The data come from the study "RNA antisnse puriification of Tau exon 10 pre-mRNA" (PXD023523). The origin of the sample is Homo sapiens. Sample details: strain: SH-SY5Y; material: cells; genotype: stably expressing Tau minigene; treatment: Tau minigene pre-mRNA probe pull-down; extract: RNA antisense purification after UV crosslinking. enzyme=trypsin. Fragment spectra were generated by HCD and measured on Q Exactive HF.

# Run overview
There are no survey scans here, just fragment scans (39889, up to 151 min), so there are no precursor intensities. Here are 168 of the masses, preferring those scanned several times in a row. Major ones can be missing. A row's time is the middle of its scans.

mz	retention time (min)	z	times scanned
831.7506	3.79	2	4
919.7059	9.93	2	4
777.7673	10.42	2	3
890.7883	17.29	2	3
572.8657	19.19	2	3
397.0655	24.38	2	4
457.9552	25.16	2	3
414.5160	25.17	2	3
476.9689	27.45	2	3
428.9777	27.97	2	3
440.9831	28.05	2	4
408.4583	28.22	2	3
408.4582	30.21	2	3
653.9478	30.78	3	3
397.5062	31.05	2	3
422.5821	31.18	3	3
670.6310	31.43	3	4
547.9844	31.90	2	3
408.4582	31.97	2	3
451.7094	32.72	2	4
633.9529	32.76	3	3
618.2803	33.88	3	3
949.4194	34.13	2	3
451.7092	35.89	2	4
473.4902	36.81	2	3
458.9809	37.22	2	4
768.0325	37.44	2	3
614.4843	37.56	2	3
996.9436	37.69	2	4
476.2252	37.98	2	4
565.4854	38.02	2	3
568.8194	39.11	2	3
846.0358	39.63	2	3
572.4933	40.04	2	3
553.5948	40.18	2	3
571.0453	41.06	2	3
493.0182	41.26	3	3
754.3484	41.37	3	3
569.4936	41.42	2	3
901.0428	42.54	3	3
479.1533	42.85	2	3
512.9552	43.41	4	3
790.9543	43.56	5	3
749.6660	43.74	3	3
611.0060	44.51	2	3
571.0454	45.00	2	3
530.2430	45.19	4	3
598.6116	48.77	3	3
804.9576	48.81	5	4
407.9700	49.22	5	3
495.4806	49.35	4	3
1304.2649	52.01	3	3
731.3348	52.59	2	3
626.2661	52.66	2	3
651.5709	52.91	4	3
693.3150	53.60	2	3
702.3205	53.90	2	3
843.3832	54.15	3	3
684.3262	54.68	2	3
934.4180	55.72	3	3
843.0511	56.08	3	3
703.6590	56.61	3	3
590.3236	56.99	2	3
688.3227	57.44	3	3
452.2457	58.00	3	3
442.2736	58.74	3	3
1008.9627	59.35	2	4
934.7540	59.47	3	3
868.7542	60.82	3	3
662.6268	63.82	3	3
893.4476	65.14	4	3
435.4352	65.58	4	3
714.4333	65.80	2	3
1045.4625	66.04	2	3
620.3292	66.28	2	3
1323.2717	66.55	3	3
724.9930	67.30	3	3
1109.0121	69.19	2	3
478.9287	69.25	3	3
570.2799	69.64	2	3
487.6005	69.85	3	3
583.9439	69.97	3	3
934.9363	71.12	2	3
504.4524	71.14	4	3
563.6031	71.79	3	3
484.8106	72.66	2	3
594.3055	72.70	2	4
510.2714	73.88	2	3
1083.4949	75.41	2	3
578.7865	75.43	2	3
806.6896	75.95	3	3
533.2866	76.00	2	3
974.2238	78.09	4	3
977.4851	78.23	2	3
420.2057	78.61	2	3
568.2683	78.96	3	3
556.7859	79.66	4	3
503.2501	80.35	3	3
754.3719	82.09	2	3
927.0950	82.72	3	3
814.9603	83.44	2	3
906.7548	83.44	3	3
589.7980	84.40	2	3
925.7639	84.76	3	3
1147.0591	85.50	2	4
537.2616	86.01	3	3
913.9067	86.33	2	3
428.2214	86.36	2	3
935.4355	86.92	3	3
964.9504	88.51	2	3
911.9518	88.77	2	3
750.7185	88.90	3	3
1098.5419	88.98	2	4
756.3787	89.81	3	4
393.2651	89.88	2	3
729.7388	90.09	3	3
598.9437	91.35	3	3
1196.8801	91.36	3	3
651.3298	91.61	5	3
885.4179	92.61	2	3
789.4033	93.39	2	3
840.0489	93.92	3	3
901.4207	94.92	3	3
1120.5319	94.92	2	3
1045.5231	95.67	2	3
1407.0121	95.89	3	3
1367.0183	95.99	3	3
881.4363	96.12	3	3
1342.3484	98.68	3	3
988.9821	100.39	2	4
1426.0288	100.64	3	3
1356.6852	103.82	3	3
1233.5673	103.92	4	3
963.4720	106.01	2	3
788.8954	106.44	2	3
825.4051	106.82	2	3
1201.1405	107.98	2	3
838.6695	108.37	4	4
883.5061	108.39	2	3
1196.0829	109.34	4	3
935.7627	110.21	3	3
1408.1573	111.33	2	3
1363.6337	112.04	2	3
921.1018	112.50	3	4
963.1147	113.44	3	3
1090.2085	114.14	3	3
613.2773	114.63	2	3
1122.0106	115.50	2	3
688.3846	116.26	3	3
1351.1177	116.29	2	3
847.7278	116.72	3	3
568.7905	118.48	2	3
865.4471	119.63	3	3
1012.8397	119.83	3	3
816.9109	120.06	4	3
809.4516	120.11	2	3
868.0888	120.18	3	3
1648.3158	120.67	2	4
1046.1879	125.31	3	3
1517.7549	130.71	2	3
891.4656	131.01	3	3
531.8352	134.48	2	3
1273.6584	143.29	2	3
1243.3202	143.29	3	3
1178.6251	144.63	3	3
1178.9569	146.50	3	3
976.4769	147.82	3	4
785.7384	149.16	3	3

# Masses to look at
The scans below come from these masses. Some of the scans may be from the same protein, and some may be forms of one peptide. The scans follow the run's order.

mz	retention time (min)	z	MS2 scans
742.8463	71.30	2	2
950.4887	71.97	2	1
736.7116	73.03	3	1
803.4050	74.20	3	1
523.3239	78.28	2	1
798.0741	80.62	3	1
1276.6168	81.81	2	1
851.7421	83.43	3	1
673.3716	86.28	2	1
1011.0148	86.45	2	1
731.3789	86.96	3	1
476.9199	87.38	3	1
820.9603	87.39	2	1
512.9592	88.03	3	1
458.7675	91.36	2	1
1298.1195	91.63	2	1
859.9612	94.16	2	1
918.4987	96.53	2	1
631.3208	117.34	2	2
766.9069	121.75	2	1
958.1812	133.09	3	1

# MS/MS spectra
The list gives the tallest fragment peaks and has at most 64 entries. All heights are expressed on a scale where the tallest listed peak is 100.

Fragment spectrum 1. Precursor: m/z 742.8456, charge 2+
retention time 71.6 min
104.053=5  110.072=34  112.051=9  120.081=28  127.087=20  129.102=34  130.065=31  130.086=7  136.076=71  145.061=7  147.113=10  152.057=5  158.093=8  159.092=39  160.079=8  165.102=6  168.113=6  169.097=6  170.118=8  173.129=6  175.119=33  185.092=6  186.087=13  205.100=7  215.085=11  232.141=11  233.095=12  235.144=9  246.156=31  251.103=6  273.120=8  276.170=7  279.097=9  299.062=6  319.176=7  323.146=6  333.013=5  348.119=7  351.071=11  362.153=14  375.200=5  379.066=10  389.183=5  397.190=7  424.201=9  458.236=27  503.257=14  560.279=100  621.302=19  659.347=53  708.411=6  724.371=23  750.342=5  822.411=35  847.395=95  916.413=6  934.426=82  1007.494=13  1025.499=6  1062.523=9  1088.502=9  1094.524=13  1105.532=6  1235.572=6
What it could be:
1. MTFK(+43.01)SPEYPEGR	90%
Labelled peaks:
104.05	imm(M)
120.08	imm(F)
136.08	imm(Y)
158.09	y1-NH3
175.12	y1
185.09	int(SP)
205.10	a2
215.09	b2-H2O
232.14	y2
233.10	b2
319.18	int(FK(+43.01))
362.15	b3-H2O
424.20	y7²⁺
458.24	y4
503.26	int(FK(+43.01)SP)
621.30	y5
750.34	y6
847.40	y7
916.41	y8-H2O
934.43	y8
1088.50	y9-NH3
1105.53	y9
1235.57	y10-NH3

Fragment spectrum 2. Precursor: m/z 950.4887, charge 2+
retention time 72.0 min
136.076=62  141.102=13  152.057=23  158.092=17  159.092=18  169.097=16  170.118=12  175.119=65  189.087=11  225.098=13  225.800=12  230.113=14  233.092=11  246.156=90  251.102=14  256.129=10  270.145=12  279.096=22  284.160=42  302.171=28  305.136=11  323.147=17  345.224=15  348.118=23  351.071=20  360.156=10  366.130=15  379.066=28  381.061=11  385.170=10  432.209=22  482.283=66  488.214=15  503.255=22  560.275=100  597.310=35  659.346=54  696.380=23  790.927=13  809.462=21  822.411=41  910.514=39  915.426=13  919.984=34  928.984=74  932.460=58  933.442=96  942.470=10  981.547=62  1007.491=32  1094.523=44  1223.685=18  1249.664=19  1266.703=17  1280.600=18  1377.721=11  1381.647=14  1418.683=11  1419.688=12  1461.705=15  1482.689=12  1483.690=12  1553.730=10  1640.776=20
What it could be: none found

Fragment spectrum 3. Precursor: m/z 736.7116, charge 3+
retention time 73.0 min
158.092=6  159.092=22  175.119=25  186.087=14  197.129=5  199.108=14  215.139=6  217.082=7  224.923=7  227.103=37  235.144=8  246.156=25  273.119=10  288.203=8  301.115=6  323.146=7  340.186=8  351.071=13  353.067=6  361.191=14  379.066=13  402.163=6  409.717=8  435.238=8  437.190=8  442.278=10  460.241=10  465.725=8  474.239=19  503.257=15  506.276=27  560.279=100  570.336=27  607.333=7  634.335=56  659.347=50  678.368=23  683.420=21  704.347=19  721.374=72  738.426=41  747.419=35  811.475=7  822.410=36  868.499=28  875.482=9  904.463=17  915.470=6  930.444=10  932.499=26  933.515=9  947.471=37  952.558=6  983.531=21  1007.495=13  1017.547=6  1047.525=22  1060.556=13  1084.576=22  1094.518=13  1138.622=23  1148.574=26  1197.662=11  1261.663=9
What it could be:
1. K(+43.01)IHNANPELTDGQIQAM(+15.99)LR	65%
2. (+43.01)-KIHNANPELTDGQIQAM(+15.99)LR	20%
These differ only in where the modification sits.
Labelled peaks for the leading candidate:
158.09	y1-NH3
175.12	y1
288.20	y2
301.12	int(DGQ)
323.15	int(HNA)
340.19	int(PEL)
361.19	b6²⁺
402.16	int(TDGQ)
409.72	b7²⁺
435.24	y3
437.19	int(HNAN)
442.28	y4-CH4SO
465.73	b8-NH3²⁺
474.24	b8²⁺
506.28	y4
570.34	y5-CH4SO
607.33	b5
634.34	y5
683.42	y6-CH4SO
704.35	b6-NH3
721.37	b6
747.42	y6
811.48	y7-CH4SO
868.50	y8-CH4SO
875.48	y7
915.47	y8-NH3
930.44	b8-NH3
932.50	y8
947.47	b8
983.53	y9-CH4SO
1047.53	y9
1060.56	b9
1084.58	y10-CH4SO
1148.57	y10
1197.66	y11-CH4SO
1261.66	y11

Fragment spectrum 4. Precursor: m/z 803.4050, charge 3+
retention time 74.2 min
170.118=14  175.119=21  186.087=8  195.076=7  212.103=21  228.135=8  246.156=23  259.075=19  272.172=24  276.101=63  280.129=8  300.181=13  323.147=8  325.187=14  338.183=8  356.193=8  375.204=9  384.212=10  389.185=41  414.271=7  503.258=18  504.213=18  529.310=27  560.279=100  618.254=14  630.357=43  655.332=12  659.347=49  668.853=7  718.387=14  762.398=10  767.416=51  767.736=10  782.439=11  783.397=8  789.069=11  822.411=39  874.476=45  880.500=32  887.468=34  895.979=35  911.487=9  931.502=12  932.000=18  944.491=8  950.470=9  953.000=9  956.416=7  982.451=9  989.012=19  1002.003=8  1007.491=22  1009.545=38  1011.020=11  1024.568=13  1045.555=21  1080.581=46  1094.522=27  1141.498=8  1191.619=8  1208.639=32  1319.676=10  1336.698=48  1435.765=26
What it could be:
1. M(+15.99)QLDNPSK(+43.01)VQQAELHTGSLPR	85%
Labelled peaks:
175.12	y1
212.10	b2-CH4SO
228.14	y4-NH3²⁺
259.08	b2-NH3
272.17	y2
276.10	b2
325.19	b3-CH4SO
338.18	int(PSK(+43.01)-H2O)
356.19	int(PSK(+43.01))
375.20	y7-H2O²⁺
384.21	y7²⁺
389.19	b3
504.21	b4
529.31	y5
618.25	b5
630.36	y6
668.85	y12²⁺
718.39	y13²⁺
767.42	y7
880.50	y8
887.47	y16-NH3²⁺
895.98	y16²⁺
944.49	y17-NH3²⁺
953.00	y17²⁺
956.42	b8-NH3
1002.00	y18-NH3²⁺
1009.55	y9
1080.58	y10
1191.62	y11-NH3
1208.64	y11
1319.68	y12-NH3
1336.70	y12
1435.77	y13

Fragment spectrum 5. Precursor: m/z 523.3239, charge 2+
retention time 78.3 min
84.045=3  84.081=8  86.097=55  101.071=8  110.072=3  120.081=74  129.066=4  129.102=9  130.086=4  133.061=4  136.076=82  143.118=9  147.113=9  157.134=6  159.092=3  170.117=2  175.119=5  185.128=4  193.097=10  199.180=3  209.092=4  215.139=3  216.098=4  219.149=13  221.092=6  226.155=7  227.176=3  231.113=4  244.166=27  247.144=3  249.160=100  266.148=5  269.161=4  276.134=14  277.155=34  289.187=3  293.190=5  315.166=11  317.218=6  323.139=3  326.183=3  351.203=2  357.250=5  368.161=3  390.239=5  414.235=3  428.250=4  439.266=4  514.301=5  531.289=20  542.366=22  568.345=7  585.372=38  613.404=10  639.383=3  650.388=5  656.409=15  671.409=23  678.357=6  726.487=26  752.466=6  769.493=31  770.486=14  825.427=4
What it could be:
1. KPGLAITFAK	90%
Labelled peaks:
84.08	imm(K-NH3)
86.10	imm(L/I)
120.08	imm(F)
129.10	y1-H2O
130.09	y1-NH3
147.11	y1
226.16	b2
266.15	b3-NH3
650.39	y6

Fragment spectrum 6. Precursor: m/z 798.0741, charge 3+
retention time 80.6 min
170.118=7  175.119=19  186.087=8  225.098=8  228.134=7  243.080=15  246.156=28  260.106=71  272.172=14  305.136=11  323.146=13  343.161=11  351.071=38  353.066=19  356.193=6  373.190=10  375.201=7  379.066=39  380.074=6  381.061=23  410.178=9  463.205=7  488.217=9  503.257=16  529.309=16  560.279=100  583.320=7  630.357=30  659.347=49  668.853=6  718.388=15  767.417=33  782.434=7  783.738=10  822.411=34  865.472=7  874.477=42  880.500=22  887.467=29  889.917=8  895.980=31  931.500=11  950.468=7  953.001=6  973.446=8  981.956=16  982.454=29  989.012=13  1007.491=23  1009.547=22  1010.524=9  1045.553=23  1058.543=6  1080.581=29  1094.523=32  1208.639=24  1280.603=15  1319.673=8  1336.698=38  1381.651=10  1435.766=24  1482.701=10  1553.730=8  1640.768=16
Relative to scan 4, this peptide measures about 15.99 Da lighter. Shared peaks include that scan's y10, y11, y12, y12²⁺, y13, y13²⁺, y16²⁺ and y17²⁺. Moved by the same mass: that scan's b2 to 260.11, b3 to 373.19, b4 to 488.22.
What it could be:
1. MQLDNPSK(+43.01)VQQAELHTGSLPR	65%
Labelled peaks:
175.12	y1
228.13	y4-NH3²⁺
243.08	b2-NH3
260.11	b2
272.17	y2
343.16	int(LDN)
356.19	int(PSK(+43.01))
373.19	b3
488.22	b4
529.31	y5
583.32	int(PSK(+43.01)VQ)
630.36	y6
668.85	y12²⁺
718.39	y13²⁺
767.42	y7
880.50	y8
887.47	y16-NH3²⁺
895.98	y16²⁺
953.00	y17²⁺
1009.55	y9
1058.54	y19-NH3²⁺
1080.58	y10
1208.64	y11
1319.67	y12-NH3
1336.70	y12
1435.77	y13

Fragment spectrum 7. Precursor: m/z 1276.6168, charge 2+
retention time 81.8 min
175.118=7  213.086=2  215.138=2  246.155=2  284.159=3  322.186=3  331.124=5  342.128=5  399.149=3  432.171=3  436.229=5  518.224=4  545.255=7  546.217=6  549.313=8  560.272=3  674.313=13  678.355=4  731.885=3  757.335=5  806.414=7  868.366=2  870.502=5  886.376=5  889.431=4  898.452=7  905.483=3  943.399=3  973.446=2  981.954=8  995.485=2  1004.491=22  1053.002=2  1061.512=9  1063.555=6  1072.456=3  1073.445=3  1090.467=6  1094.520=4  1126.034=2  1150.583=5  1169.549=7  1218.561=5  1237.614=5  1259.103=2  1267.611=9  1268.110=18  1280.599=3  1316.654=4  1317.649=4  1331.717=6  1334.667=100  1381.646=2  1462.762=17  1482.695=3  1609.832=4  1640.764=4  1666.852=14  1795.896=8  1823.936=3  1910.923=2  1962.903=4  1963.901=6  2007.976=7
What it could be:
1. ITSENPDEGFKPSSGTVQELNFR	99%
Labelled peaks:
175.12	y1
213.09	int(PD)
215.14	b2
284.16	b3-H2O
322.19	y2
331.12	int(SEN)
342.13	int(PDE)
399.15	int(PDEG)
432.17	int(TSEN)
436.23	y3
545.26	b5
546.22	int(PDEGF)
549.31	y4
674.31	int(PDEGFK)
678.36	y5
731.89	y13²⁺
757.34	b7
806.41	y6
868.37	b8-H2O
886.38	b8
898.45	y16²⁺
905.48	y7
943.40	b9
995.49	y18-H2O²⁺
1004.49	y18²⁺
1053.00	y19-NH3²⁺
1061.51	y19²⁺
1063.56	y9
1072.46	b10-H2O
1073.45	b10-NH3
1090.47	b10
1126.03	y20²⁺
1150.58	y10
1169.55	y21²⁺
1218.56	b11
1237.61	y11
1267.61	p-H2O²⁺
1268.11	p-NH3²⁺
1316.65	y12-H2O
1317.65	y12-NH3
1334.67	y12
1462.76	y13
1609.83	y14
1666.85	y15
1795.90	y16
1910.92	y17
2007.98	y18

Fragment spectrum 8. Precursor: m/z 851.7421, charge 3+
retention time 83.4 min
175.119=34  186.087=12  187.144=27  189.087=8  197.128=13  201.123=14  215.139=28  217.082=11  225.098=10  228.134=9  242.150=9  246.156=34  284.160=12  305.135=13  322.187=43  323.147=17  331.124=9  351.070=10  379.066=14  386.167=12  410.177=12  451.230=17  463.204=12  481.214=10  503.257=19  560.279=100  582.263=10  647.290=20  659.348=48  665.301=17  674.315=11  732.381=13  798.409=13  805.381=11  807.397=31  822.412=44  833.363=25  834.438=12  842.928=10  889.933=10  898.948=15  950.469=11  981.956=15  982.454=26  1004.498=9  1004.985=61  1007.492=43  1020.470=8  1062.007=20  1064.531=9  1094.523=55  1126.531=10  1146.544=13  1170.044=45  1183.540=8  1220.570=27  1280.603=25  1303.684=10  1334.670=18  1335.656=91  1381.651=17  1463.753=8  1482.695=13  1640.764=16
Compared with scan 7, the neutral mass is about 0.99 Da heavier. Recurring here: that scan's b2, y1 and y2. Shifted by that mass, divided by the ion's charge: that scan's y6 to 807.40, y9 to 1064.53, y12 to 1335.66, y13 to 1463.75, y13²⁺ to 732.38.
What it could be:
1. ITSENPDEGFKPSSGTVQELN(+0.98)FR	90%
2. ITSENPDEGFKPSSGTVQ(+0.98)ELNFR	5%
These differ only in where the modification sits.
Labelled peaks for the leading candidate:
175.12	y1
187.14	a2
197.13	b2-H2O
215.14	b2
284.16	b3-H2O
322.19	y2
331.12	int(SEN)
674.32	int(PDEGFK)
732.38	y13²⁺
807.40	y6
889.93	y16-H2O²⁺
898.95	y16²⁺
1004.99	y18²⁺
1062.01	y19²⁺
1064.53	y9
1126.53	y20²⁺
1170.04	y21²⁺
1220.57	y22²⁺
1335.66	y12
1463.75	y13

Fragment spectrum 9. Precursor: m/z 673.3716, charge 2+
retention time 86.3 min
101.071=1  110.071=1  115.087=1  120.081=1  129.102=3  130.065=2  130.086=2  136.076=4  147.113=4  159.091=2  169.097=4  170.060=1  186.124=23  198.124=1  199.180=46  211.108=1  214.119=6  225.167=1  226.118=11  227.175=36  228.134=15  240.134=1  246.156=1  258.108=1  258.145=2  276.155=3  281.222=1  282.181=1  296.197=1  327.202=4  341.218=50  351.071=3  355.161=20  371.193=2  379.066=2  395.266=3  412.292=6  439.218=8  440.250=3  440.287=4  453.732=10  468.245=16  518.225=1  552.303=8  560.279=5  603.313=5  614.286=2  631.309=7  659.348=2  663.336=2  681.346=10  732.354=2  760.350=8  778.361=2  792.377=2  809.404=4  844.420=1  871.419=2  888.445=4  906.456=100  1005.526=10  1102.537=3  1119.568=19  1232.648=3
What it could be:
1. ILNVPQELYEK	99%
Labelled peaks:
101.07	imm(Q)
129.10	y1-H2O
130.09	y1-NH3
136.08	imm(Y)
147.11	y1
186.12	int(NV-CO)
198.12	int(PQ-CO)
199.18	a2
214.12	int(NV)
226.12	int(PQ)
227.18	b2
228.13	int(LN)
258.11	int(QE)
258.15	y2-H2O
276.16	y2
327.20	int(LNV)
341.22	b3
355.16	int(PQE)
371.19	int(QEL)
412.29	a4
439.22	y3
440.29	b4
453.73	y7²⁺
468.25	int(PQEL)
552.30	y4
631.31	int(PQELY)
663.34	y5-H2O
681.35	y5
760.35	int(PQELYE)
792.38	y6-NH3
809.40	y6
888.45	y7-H2O
906.46	y7
1005.53	y8
1102.54	y9-NH3
1119.57	y9
1232.65	y10

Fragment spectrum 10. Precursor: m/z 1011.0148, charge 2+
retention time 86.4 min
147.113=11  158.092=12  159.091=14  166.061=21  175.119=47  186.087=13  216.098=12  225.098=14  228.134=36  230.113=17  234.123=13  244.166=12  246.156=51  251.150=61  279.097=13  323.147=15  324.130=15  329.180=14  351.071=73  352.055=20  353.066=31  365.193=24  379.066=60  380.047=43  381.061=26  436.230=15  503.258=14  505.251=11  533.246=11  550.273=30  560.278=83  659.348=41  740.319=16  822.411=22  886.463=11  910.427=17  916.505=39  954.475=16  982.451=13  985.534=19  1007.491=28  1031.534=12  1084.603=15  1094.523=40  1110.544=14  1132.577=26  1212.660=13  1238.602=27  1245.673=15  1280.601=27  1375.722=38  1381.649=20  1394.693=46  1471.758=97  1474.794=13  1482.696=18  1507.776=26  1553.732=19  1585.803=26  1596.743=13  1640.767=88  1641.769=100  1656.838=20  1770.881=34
What it could be:
1. IHNANPELTDGQIQAMLR	99%
Labelled peaks:
158.09	y1-NH3
175.12	y1
251.15	b2
323.15	int(HNA)
365.19	b3
436.23	b4
533.25	b5-NH3
550.27	b5
916.51	y8
954.48	y17²⁺
1031.53	y9
1132.58	y10
1245.67	y11
1471.76	y13
1585.80	y14
1656.84	y15
1770.88	y16

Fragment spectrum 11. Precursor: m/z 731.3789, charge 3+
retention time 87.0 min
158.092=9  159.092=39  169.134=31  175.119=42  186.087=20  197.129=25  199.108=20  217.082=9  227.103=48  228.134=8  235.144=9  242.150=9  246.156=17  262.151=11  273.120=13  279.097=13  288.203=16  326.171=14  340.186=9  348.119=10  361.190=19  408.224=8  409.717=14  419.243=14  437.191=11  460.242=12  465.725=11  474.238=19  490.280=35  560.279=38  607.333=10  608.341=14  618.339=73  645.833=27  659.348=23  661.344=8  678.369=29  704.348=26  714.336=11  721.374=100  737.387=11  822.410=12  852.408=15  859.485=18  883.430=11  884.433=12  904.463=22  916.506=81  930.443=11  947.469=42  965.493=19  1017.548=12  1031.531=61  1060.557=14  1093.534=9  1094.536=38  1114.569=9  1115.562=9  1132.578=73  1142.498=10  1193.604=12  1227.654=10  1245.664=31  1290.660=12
Relative to scan 10, the neutral mass is about 171.10 Da heavier. The peaks in common include that scan's y1, y8, y9, y10 and y11. Shifted by that mass: that scan's b4 to 607.33 (b5 here), b5 to 721.37 (b6 here).
What it could be:
1. K(+43.01)IHNANPELTDGQIQAMLR	65%
2. (+43.01)-KIHNANPELTDGQIQAMLR	25%
These differ only in where the modification sits.
Labelled peaks for the leading candidate:
158.09	y1-NH3
175.12	y1
186.09	int(NA)
199.11	int(PE-CO)
217.08	int(TD)
227.10	int(PE)
242.15	int(QI)
288.20	y2
340.19	int(PEL)
361.19	b6²⁺
409.72	b7²⁺
419.24	y3
437.19	int(HNAN)
465.73	b8-NH3²⁺
474.24	b8²⁺
490.28	y4
607.33	b5
618.34	y5
704.35	b6-NH3
721.37	b6
859.49	y7
916.51	y8
930.44	b8-NH3
947.47	b8
1031.53	y9
1060.56	b9
1114.57	y10-H2O
1132.58	y10
1227.65	y11-H2O
1245.66	y11

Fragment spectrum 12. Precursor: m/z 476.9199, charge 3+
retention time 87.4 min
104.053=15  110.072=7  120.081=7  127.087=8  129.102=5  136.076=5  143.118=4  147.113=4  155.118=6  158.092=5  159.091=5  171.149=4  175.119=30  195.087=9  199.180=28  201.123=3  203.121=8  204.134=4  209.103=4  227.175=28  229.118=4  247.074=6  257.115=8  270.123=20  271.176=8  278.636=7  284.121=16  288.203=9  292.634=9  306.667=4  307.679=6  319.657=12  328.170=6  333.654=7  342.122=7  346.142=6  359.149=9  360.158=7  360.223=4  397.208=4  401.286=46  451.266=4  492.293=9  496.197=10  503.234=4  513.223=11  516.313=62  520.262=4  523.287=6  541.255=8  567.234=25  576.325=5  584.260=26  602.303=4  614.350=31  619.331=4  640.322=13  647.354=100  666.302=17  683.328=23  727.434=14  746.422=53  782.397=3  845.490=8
What it could be:
1. GHM(+15.99)K(+43.01)AVVMDLLR	90%
Labelled peaks:
104.05	imm(M)
110.07	imm(H)
158.09	y1-NH3
175.12	y1
195.09	b2
199.18	int(LL-CO)
201.12	int(DL-CO)
227.18	int(LL)
229.12	int(DL)
247.07	int(MD)
257.12	b4²⁺
271.18	y2-NH3
284.12	b5-NH3²⁺
288.20	y2
292.63	b5²⁺
333.65	b6-NH3²⁺
342.12	b3
346.14	int(VMD)
360.16	int(MDL)
401.29	y3
496.20	b4-NH3
513.22	b4
516.31	y4
520.26	b5-CH4SO
567.23	b5-NH3
584.26	b5
619.33	b6-CH4SO
647.35	y5
666.30	b6-NH3
683.33	b6
746.42	y6
782.40	b7
845.49	y7

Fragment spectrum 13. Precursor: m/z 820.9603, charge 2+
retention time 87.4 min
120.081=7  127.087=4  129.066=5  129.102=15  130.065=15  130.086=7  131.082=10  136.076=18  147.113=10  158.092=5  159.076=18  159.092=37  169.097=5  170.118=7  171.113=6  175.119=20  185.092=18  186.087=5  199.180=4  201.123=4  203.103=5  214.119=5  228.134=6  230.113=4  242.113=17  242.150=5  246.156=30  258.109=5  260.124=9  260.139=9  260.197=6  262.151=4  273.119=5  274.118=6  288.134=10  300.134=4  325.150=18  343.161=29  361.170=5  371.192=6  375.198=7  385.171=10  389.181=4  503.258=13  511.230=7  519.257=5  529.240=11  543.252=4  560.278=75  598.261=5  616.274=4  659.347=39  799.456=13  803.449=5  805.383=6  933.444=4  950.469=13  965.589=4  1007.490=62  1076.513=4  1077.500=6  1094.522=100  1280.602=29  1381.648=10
What it could be: no confident match

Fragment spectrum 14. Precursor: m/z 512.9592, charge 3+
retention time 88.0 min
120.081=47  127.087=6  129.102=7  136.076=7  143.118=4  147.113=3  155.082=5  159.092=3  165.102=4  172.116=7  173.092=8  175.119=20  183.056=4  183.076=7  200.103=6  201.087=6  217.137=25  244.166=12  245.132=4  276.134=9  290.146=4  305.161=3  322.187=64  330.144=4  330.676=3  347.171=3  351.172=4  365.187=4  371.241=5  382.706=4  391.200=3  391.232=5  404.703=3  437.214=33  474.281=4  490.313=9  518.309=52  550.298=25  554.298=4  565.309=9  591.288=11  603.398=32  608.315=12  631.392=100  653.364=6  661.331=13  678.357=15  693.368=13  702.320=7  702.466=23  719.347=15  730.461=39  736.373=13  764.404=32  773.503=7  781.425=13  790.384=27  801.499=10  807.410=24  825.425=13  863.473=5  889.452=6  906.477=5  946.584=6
What it could be:
1. RLTFLVAQK(+43.01)DFR	90%
Labelled peaks:
120.08	imm(F)
127.09	b2-NH3²⁺
175.12	y1
200.10	int(AQ)
305.16	y2-NH3
322.19	y2
371.24	b3
437.21	y3
490.31	a4
518.31	b4
591.29	y4-NH3
603.40	a5
608.32	y4
631.39	b5
702.47	a6
719.35	y5-NH3
730.46	b6
736.37	y5
773.50	a7
790.38	y6-NH3
801.50	b7
807.41	y6
889.45	y7-NH3
906.48	y7

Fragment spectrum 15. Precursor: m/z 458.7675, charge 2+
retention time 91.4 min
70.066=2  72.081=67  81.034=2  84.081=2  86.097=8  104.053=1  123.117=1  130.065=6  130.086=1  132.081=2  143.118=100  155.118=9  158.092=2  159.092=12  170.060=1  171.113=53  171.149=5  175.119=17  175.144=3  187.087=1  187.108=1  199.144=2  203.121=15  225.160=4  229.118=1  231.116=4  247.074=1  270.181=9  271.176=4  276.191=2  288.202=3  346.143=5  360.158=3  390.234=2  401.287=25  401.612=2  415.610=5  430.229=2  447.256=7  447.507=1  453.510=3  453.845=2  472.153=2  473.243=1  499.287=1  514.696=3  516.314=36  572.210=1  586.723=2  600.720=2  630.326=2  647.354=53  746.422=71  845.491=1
Compared with scan 12, this peptide measures about 512.22 Da lighter. The peaks in common include that scan's y1, y2, y3, y4, y5, y6 and y7. Shifted by that mass: scan 12's b6 to 171.11 (b2 here), b7 to 270.18 (b3 here).
What it could be:
1. AVVMDLLR	99%
Labelled peaks:
72.08	imm(V)
86.10	imm(L/I)
104.05	imm(M)
143.12	a2
158.09	y1-NH3
171.11	b2
171.15	int(VV-CO)
175.12	y1
199.14	int(VV)
203.12	int(VM-CO)
229.12	int(DL)
231.12	int(VM)
247.07	int(MD)
270.18	b3
271.18	y2-NH3
288.20	y2
346.14	int(VMD)
360.16	int(MDL)
401.29	y3
473.24	int(MDLL)
499.29	y4-NH3
516.31	y4
630.33	y5-NH3
647.35	y5
746.42	y6
845.49	y7

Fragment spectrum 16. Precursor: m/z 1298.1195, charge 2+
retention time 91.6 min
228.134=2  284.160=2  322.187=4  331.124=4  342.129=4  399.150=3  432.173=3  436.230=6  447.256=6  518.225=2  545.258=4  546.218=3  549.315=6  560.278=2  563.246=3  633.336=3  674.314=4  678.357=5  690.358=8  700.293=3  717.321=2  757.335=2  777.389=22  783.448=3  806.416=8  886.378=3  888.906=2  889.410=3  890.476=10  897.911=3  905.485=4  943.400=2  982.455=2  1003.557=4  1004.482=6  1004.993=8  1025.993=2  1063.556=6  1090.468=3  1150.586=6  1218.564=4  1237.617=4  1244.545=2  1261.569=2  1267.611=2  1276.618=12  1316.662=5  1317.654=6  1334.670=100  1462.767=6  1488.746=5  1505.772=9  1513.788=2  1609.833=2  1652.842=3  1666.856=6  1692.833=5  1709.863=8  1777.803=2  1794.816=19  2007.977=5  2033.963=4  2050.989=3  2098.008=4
Compared with scan 7, this peptide measures about 43.01 Da heavier. The peaks in common include that scan's y4, y5, y6, y7, y9, y10, y11 and y12. Moved by the same mass: that scan's b11 to 1261.57, y13 to 1505.77, y14 to 1652.84, y15 to 1709.86, y18 to 2050.99.
What it could be:
1. ITSENPDEGFK(+43.01)PSSGTVQELNFR	90%
Labelled peaks:
228.13	int(VQ)
284.16	b3-H2O
322.19	y2
331.12	int(SEN)
342.13	int(PDE)
399.15	int(PDEG)
432.17	int(TSEN)
436.23	y3
545.26	b5
546.22	int(PDEGF)
549.32	y4
678.36	y5
717.32	int(PDEGFK(+43.01))
757.34	b7
806.42	y6
886.38	b8
905.49	y7
943.40	b9
1025.99	y18²⁺
1063.56	y9
1090.47	b10
1150.59	y10
1237.62	y11
1244.55	b11-NH3
1261.57	b11
1316.66	y12-H2O
1317.65	y12-NH3
1334.67	y12
1488.75	y13-NH3
1505.77	y13
1652.84	y14
1692.83	y15-NH3
1709.86	y15
2033.96	y18-NH3
2050.99	y18

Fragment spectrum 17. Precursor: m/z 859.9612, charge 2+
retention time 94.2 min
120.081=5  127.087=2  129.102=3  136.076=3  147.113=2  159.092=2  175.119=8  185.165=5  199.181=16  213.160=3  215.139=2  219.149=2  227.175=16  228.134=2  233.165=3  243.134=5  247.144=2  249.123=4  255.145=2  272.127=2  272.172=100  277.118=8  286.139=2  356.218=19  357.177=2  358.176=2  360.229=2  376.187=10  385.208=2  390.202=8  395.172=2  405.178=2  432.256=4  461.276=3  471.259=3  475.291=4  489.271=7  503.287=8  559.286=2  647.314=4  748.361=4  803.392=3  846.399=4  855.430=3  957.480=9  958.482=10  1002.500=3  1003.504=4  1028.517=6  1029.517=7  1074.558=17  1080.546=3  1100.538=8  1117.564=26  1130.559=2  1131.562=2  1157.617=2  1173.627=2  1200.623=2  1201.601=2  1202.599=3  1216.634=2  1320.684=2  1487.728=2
What it could be:
1. IIEFVPTK(+43.01)TPYDPR	90%
Labelled peaks:
120.08	imm(F)
136.08	imm(Y)
175.12	y1
199.18	a2
215.14	int(IE-CO)
219.15	int(FV-CO)
227.18	b2
243.13	int(IE)
247.14	int(FV)
249.12	int(EF-CO)
255.15	y2-NH3
272.17	y2
277.12	int(EF)
356.22	b3
358.18	int(EFV-H2O)
376.19	int(EFV)
390.20	int(IEF)
471.26	int(PTK(+43.01)T)
475.29	a4
489.27	int(IEFV)
503.29	b4
559.29	y9²⁺
647.31	y5
748.36	y6
1002.50	y8-H2O
1003.50	y8-H2O M+1
1100.54	y9-NH3
1117.56	y9
1216.63	y10

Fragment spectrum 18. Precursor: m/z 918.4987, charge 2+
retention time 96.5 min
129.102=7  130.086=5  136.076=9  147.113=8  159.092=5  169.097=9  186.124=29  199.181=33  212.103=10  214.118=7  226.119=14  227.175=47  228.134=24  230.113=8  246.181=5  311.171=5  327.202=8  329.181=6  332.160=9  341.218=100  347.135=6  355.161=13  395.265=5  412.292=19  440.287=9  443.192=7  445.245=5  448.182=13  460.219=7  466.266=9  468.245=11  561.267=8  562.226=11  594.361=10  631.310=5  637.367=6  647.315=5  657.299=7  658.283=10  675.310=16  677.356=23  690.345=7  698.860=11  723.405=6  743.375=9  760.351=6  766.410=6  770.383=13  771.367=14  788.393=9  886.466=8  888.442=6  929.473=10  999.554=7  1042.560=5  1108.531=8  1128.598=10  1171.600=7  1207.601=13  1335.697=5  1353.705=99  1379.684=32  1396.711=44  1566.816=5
Against scan 9, the neutral mass is about 490.25 Da heavier. Shared peaks include that scan's b2, b3, b4 and y1. Shifted by that mass: that scan's y2 to 766.41 (y6 here), y3 to 929.47 (y7 here), y4 to 1042.56 (y8 here), y5 to 1171.60 (y9 here), y7 to 1396.71 (y11 here).
What it could be:
1. ILNVPQELYEK(+43.01)GYVK	85%
Labelled peaks:
129.10	y1-H2O
130.09	y1-NH3
136.08	imm(Y)
147.11	y1
186.12	int(NV-CO)
199.18	a2
214.12	int(NV)
226.12	int(PQ)
227.18	b2
228.13	int(LN)
246.18	y2
311.17	int(NVP)
327.20	int(LNV)
341.22	b3
355.16	int(PQE)
412.29	a4
440.29	b4
466.27	y4
468.25	int(PQEL)
631.31	int(PQELY)
637.37	y5
677.36	b11-NH3²⁺
690.35	y11-NH3²⁺
698.86	y11²⁺
760.35	int(PQELYE)
766.41	y6
929.47	y7
1042.56	y8
1171.60	y9
1353.71	b11-NH3
1379.68	y11-NH3
1396.71	y11

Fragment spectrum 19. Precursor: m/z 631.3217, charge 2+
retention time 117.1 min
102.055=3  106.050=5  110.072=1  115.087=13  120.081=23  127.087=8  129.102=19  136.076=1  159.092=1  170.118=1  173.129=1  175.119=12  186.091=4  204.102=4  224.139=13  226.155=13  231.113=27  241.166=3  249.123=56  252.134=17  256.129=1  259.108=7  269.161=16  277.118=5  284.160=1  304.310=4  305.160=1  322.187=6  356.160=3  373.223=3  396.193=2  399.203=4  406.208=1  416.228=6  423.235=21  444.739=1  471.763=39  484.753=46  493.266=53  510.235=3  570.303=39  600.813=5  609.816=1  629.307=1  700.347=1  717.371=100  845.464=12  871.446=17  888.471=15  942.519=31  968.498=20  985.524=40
What it could be:
1. EFPK(+43.01)FFTFR	90%
Labelled peaks:
102.06	a1
120.08	imm(F)
175.12	y1
241.17	int(PK(+43.01)-CO)
249.12	a2
259.11	b2-H2O
269.16	int(PK(+43.01))
277.12	b2
305.16	y2-NH3
322.19	y2
356.16	b3-H2O
396.19	int(FFT)
406.21	y3-NH3
416.23	int(FPK(+43.01))
423.24	y3
444.74	y6²⁺
484.75	y7-NH3²⁺
493.27	y7²⁺
570.30	y4
700.35	y5-NH3
717.37	y5
871.45	y6-NH3
888.47	y6
968.50	y7-NH3
985.52	y7

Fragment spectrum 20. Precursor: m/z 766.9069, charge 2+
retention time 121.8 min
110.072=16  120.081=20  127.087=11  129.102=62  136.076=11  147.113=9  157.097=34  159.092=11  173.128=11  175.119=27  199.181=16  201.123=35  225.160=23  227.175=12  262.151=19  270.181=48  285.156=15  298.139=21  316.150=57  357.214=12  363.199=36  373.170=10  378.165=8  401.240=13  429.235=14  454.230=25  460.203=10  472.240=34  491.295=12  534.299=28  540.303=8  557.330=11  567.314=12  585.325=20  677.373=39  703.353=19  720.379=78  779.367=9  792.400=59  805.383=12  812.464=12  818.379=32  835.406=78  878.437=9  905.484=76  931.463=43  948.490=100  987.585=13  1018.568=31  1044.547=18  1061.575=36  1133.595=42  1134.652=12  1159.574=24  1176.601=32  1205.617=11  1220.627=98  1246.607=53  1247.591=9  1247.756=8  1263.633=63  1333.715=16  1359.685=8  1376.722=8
What it could be:
1. GVISDILDWK(+43.01)TSR	90%
Labelled peaks:
129.10	a2
157.10	b2
159.09	imm(W)
173.13	int(IS-CO)
175.12	y1
199.18	int(IL-CO)
201.12	int(IS)
227.18	int(IL)
262.15	y2
270.18	b3
298.14	int(ISD-H2O)
316.15	int(ISD)
357.21	b4
363.20	y3
429.24	int(ISDI)
454.23	b5-H2O
472.24	b5
534.30	y4
557.33	a6
567.31	b6-H2O
585.33	b6
703.35	y5-NH3
720.38	y5
818.38	y6-NH3
835.41	y6
931.46	y7-NH3
948.49	y7
1044.55	y8-NH3
1061.58	y8
1159.57	y9-NH3
1176.60	y9
1246.61	y10-NH3
1263.63	y10
1359.69	y11-NH3
1376.72	y11

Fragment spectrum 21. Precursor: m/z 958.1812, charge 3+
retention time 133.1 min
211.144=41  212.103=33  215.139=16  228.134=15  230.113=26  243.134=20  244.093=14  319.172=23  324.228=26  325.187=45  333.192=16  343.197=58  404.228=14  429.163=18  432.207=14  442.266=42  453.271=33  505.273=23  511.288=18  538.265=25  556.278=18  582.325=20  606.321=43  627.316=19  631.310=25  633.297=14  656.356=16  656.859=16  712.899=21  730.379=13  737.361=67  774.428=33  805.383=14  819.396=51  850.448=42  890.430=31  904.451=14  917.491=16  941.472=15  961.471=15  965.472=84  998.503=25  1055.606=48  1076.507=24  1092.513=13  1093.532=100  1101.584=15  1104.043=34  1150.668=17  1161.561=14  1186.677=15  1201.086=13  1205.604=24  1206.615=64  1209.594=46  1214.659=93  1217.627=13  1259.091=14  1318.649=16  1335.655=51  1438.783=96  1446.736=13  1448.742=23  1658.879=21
What it could be:
1. LM(+15.99)K(+43.01)TLRDPSLPLLELQDIMTSVSGR	85%
Labelled peaks:
211.14	int(LP)
215.14	int(TL)
243.13	int(LE)
244.09	int(QD)
319.17	y3
324.23	int(LPL)
453.27	int(PLLE)
505.27	y5
538.27	y10-H2O²⁺
606.32	y6
656.36	b11²⁺
656.86	b11²⁺ M+1
712.90	b12²⁺
737.36	y7
850.45	y8
917.49	b7
965.47	y9
1076.51	y10-NH3
1093.53	y10
1206.62	y11
1214.66	b10
1335.66	y12
1448.74	y13
1658.88	y15

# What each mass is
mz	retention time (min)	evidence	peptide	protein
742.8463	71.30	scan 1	MTFK(+43.01)SPEYPEGR	ACACA
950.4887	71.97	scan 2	not assigned	-
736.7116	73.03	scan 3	K(+43.01)IHNANPELTDGQIQAM(+15.99)LR (site uncertain)	ACACA
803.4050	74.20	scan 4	M(+15.99)QLDNPSK(+43.01)VQQAELHTGSLPR	ACACA
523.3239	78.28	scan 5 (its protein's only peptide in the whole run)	KPGLAITFAK	PTPN3 (rests on one peptide)
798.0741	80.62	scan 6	MQLDNPSK(+43.01)VQQAELHTGSLPR (uncertain)	ACACA, if the peptide is right
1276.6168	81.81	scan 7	ITSENPDEGFKPSSGTVQELNFR	ACACA (or a close relative)
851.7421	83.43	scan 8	ITSENPDEGFKPSSGTVQELN(+0.98)FR (site uncertain)	ACACA (or a close relative)
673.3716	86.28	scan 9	ILNVPQELYEK	ACACA
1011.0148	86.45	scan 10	IHNANPELTDGQIQAMLR	ACACA
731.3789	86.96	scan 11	K(+43.01)IHNANPELTDGQIQAMLR (site uncertain)	ACACA
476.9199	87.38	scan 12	GHM(+15.99)K(+43.01)AVVMDLLR	ACACA
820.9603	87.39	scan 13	not assigned	-
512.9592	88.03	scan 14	RLTFLVAQK(+43.01)DFR	ACACA
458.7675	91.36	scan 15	AVVMDLLR	ACACA
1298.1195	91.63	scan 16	ITSENPDEGFK(+43.01)PSSGTVQELNFR	ACACA (or a close relative)
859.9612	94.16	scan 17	IIEFVPTK(+43.01)TPYDPR	ACACA
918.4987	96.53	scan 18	ILNVPQELYEK(+43.01)GYVK	ACACA
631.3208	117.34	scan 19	EFPK(+43.01)FFTFR	ACACA (or a close relative)
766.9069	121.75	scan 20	GVISDILDWK(+43.01)TSR	ACACA
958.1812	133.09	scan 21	LM(+15.99)K(+43.01)TLRDPSLPLLELQDIMTSVSGR	ACACA

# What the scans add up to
- Scans 1, 3, 4, 7, 8, 9, 10, 11, 12, 14, 15, 16, 17, 18, 19, 20 and 21: 14 peptides of Acetyl-CoA carboxylase 1 (ACACA, Q13085). These scans cover residues 278-292, 510-532, 818-838, 885-909, 981-992, 1326-1337, 1351-1359, 1664-1675, 1922-1935, 2200-2212 and 2231-2249 of its 2346 residues. 2 of the peptides could also come from a close relative. Scan 6 may belong here too.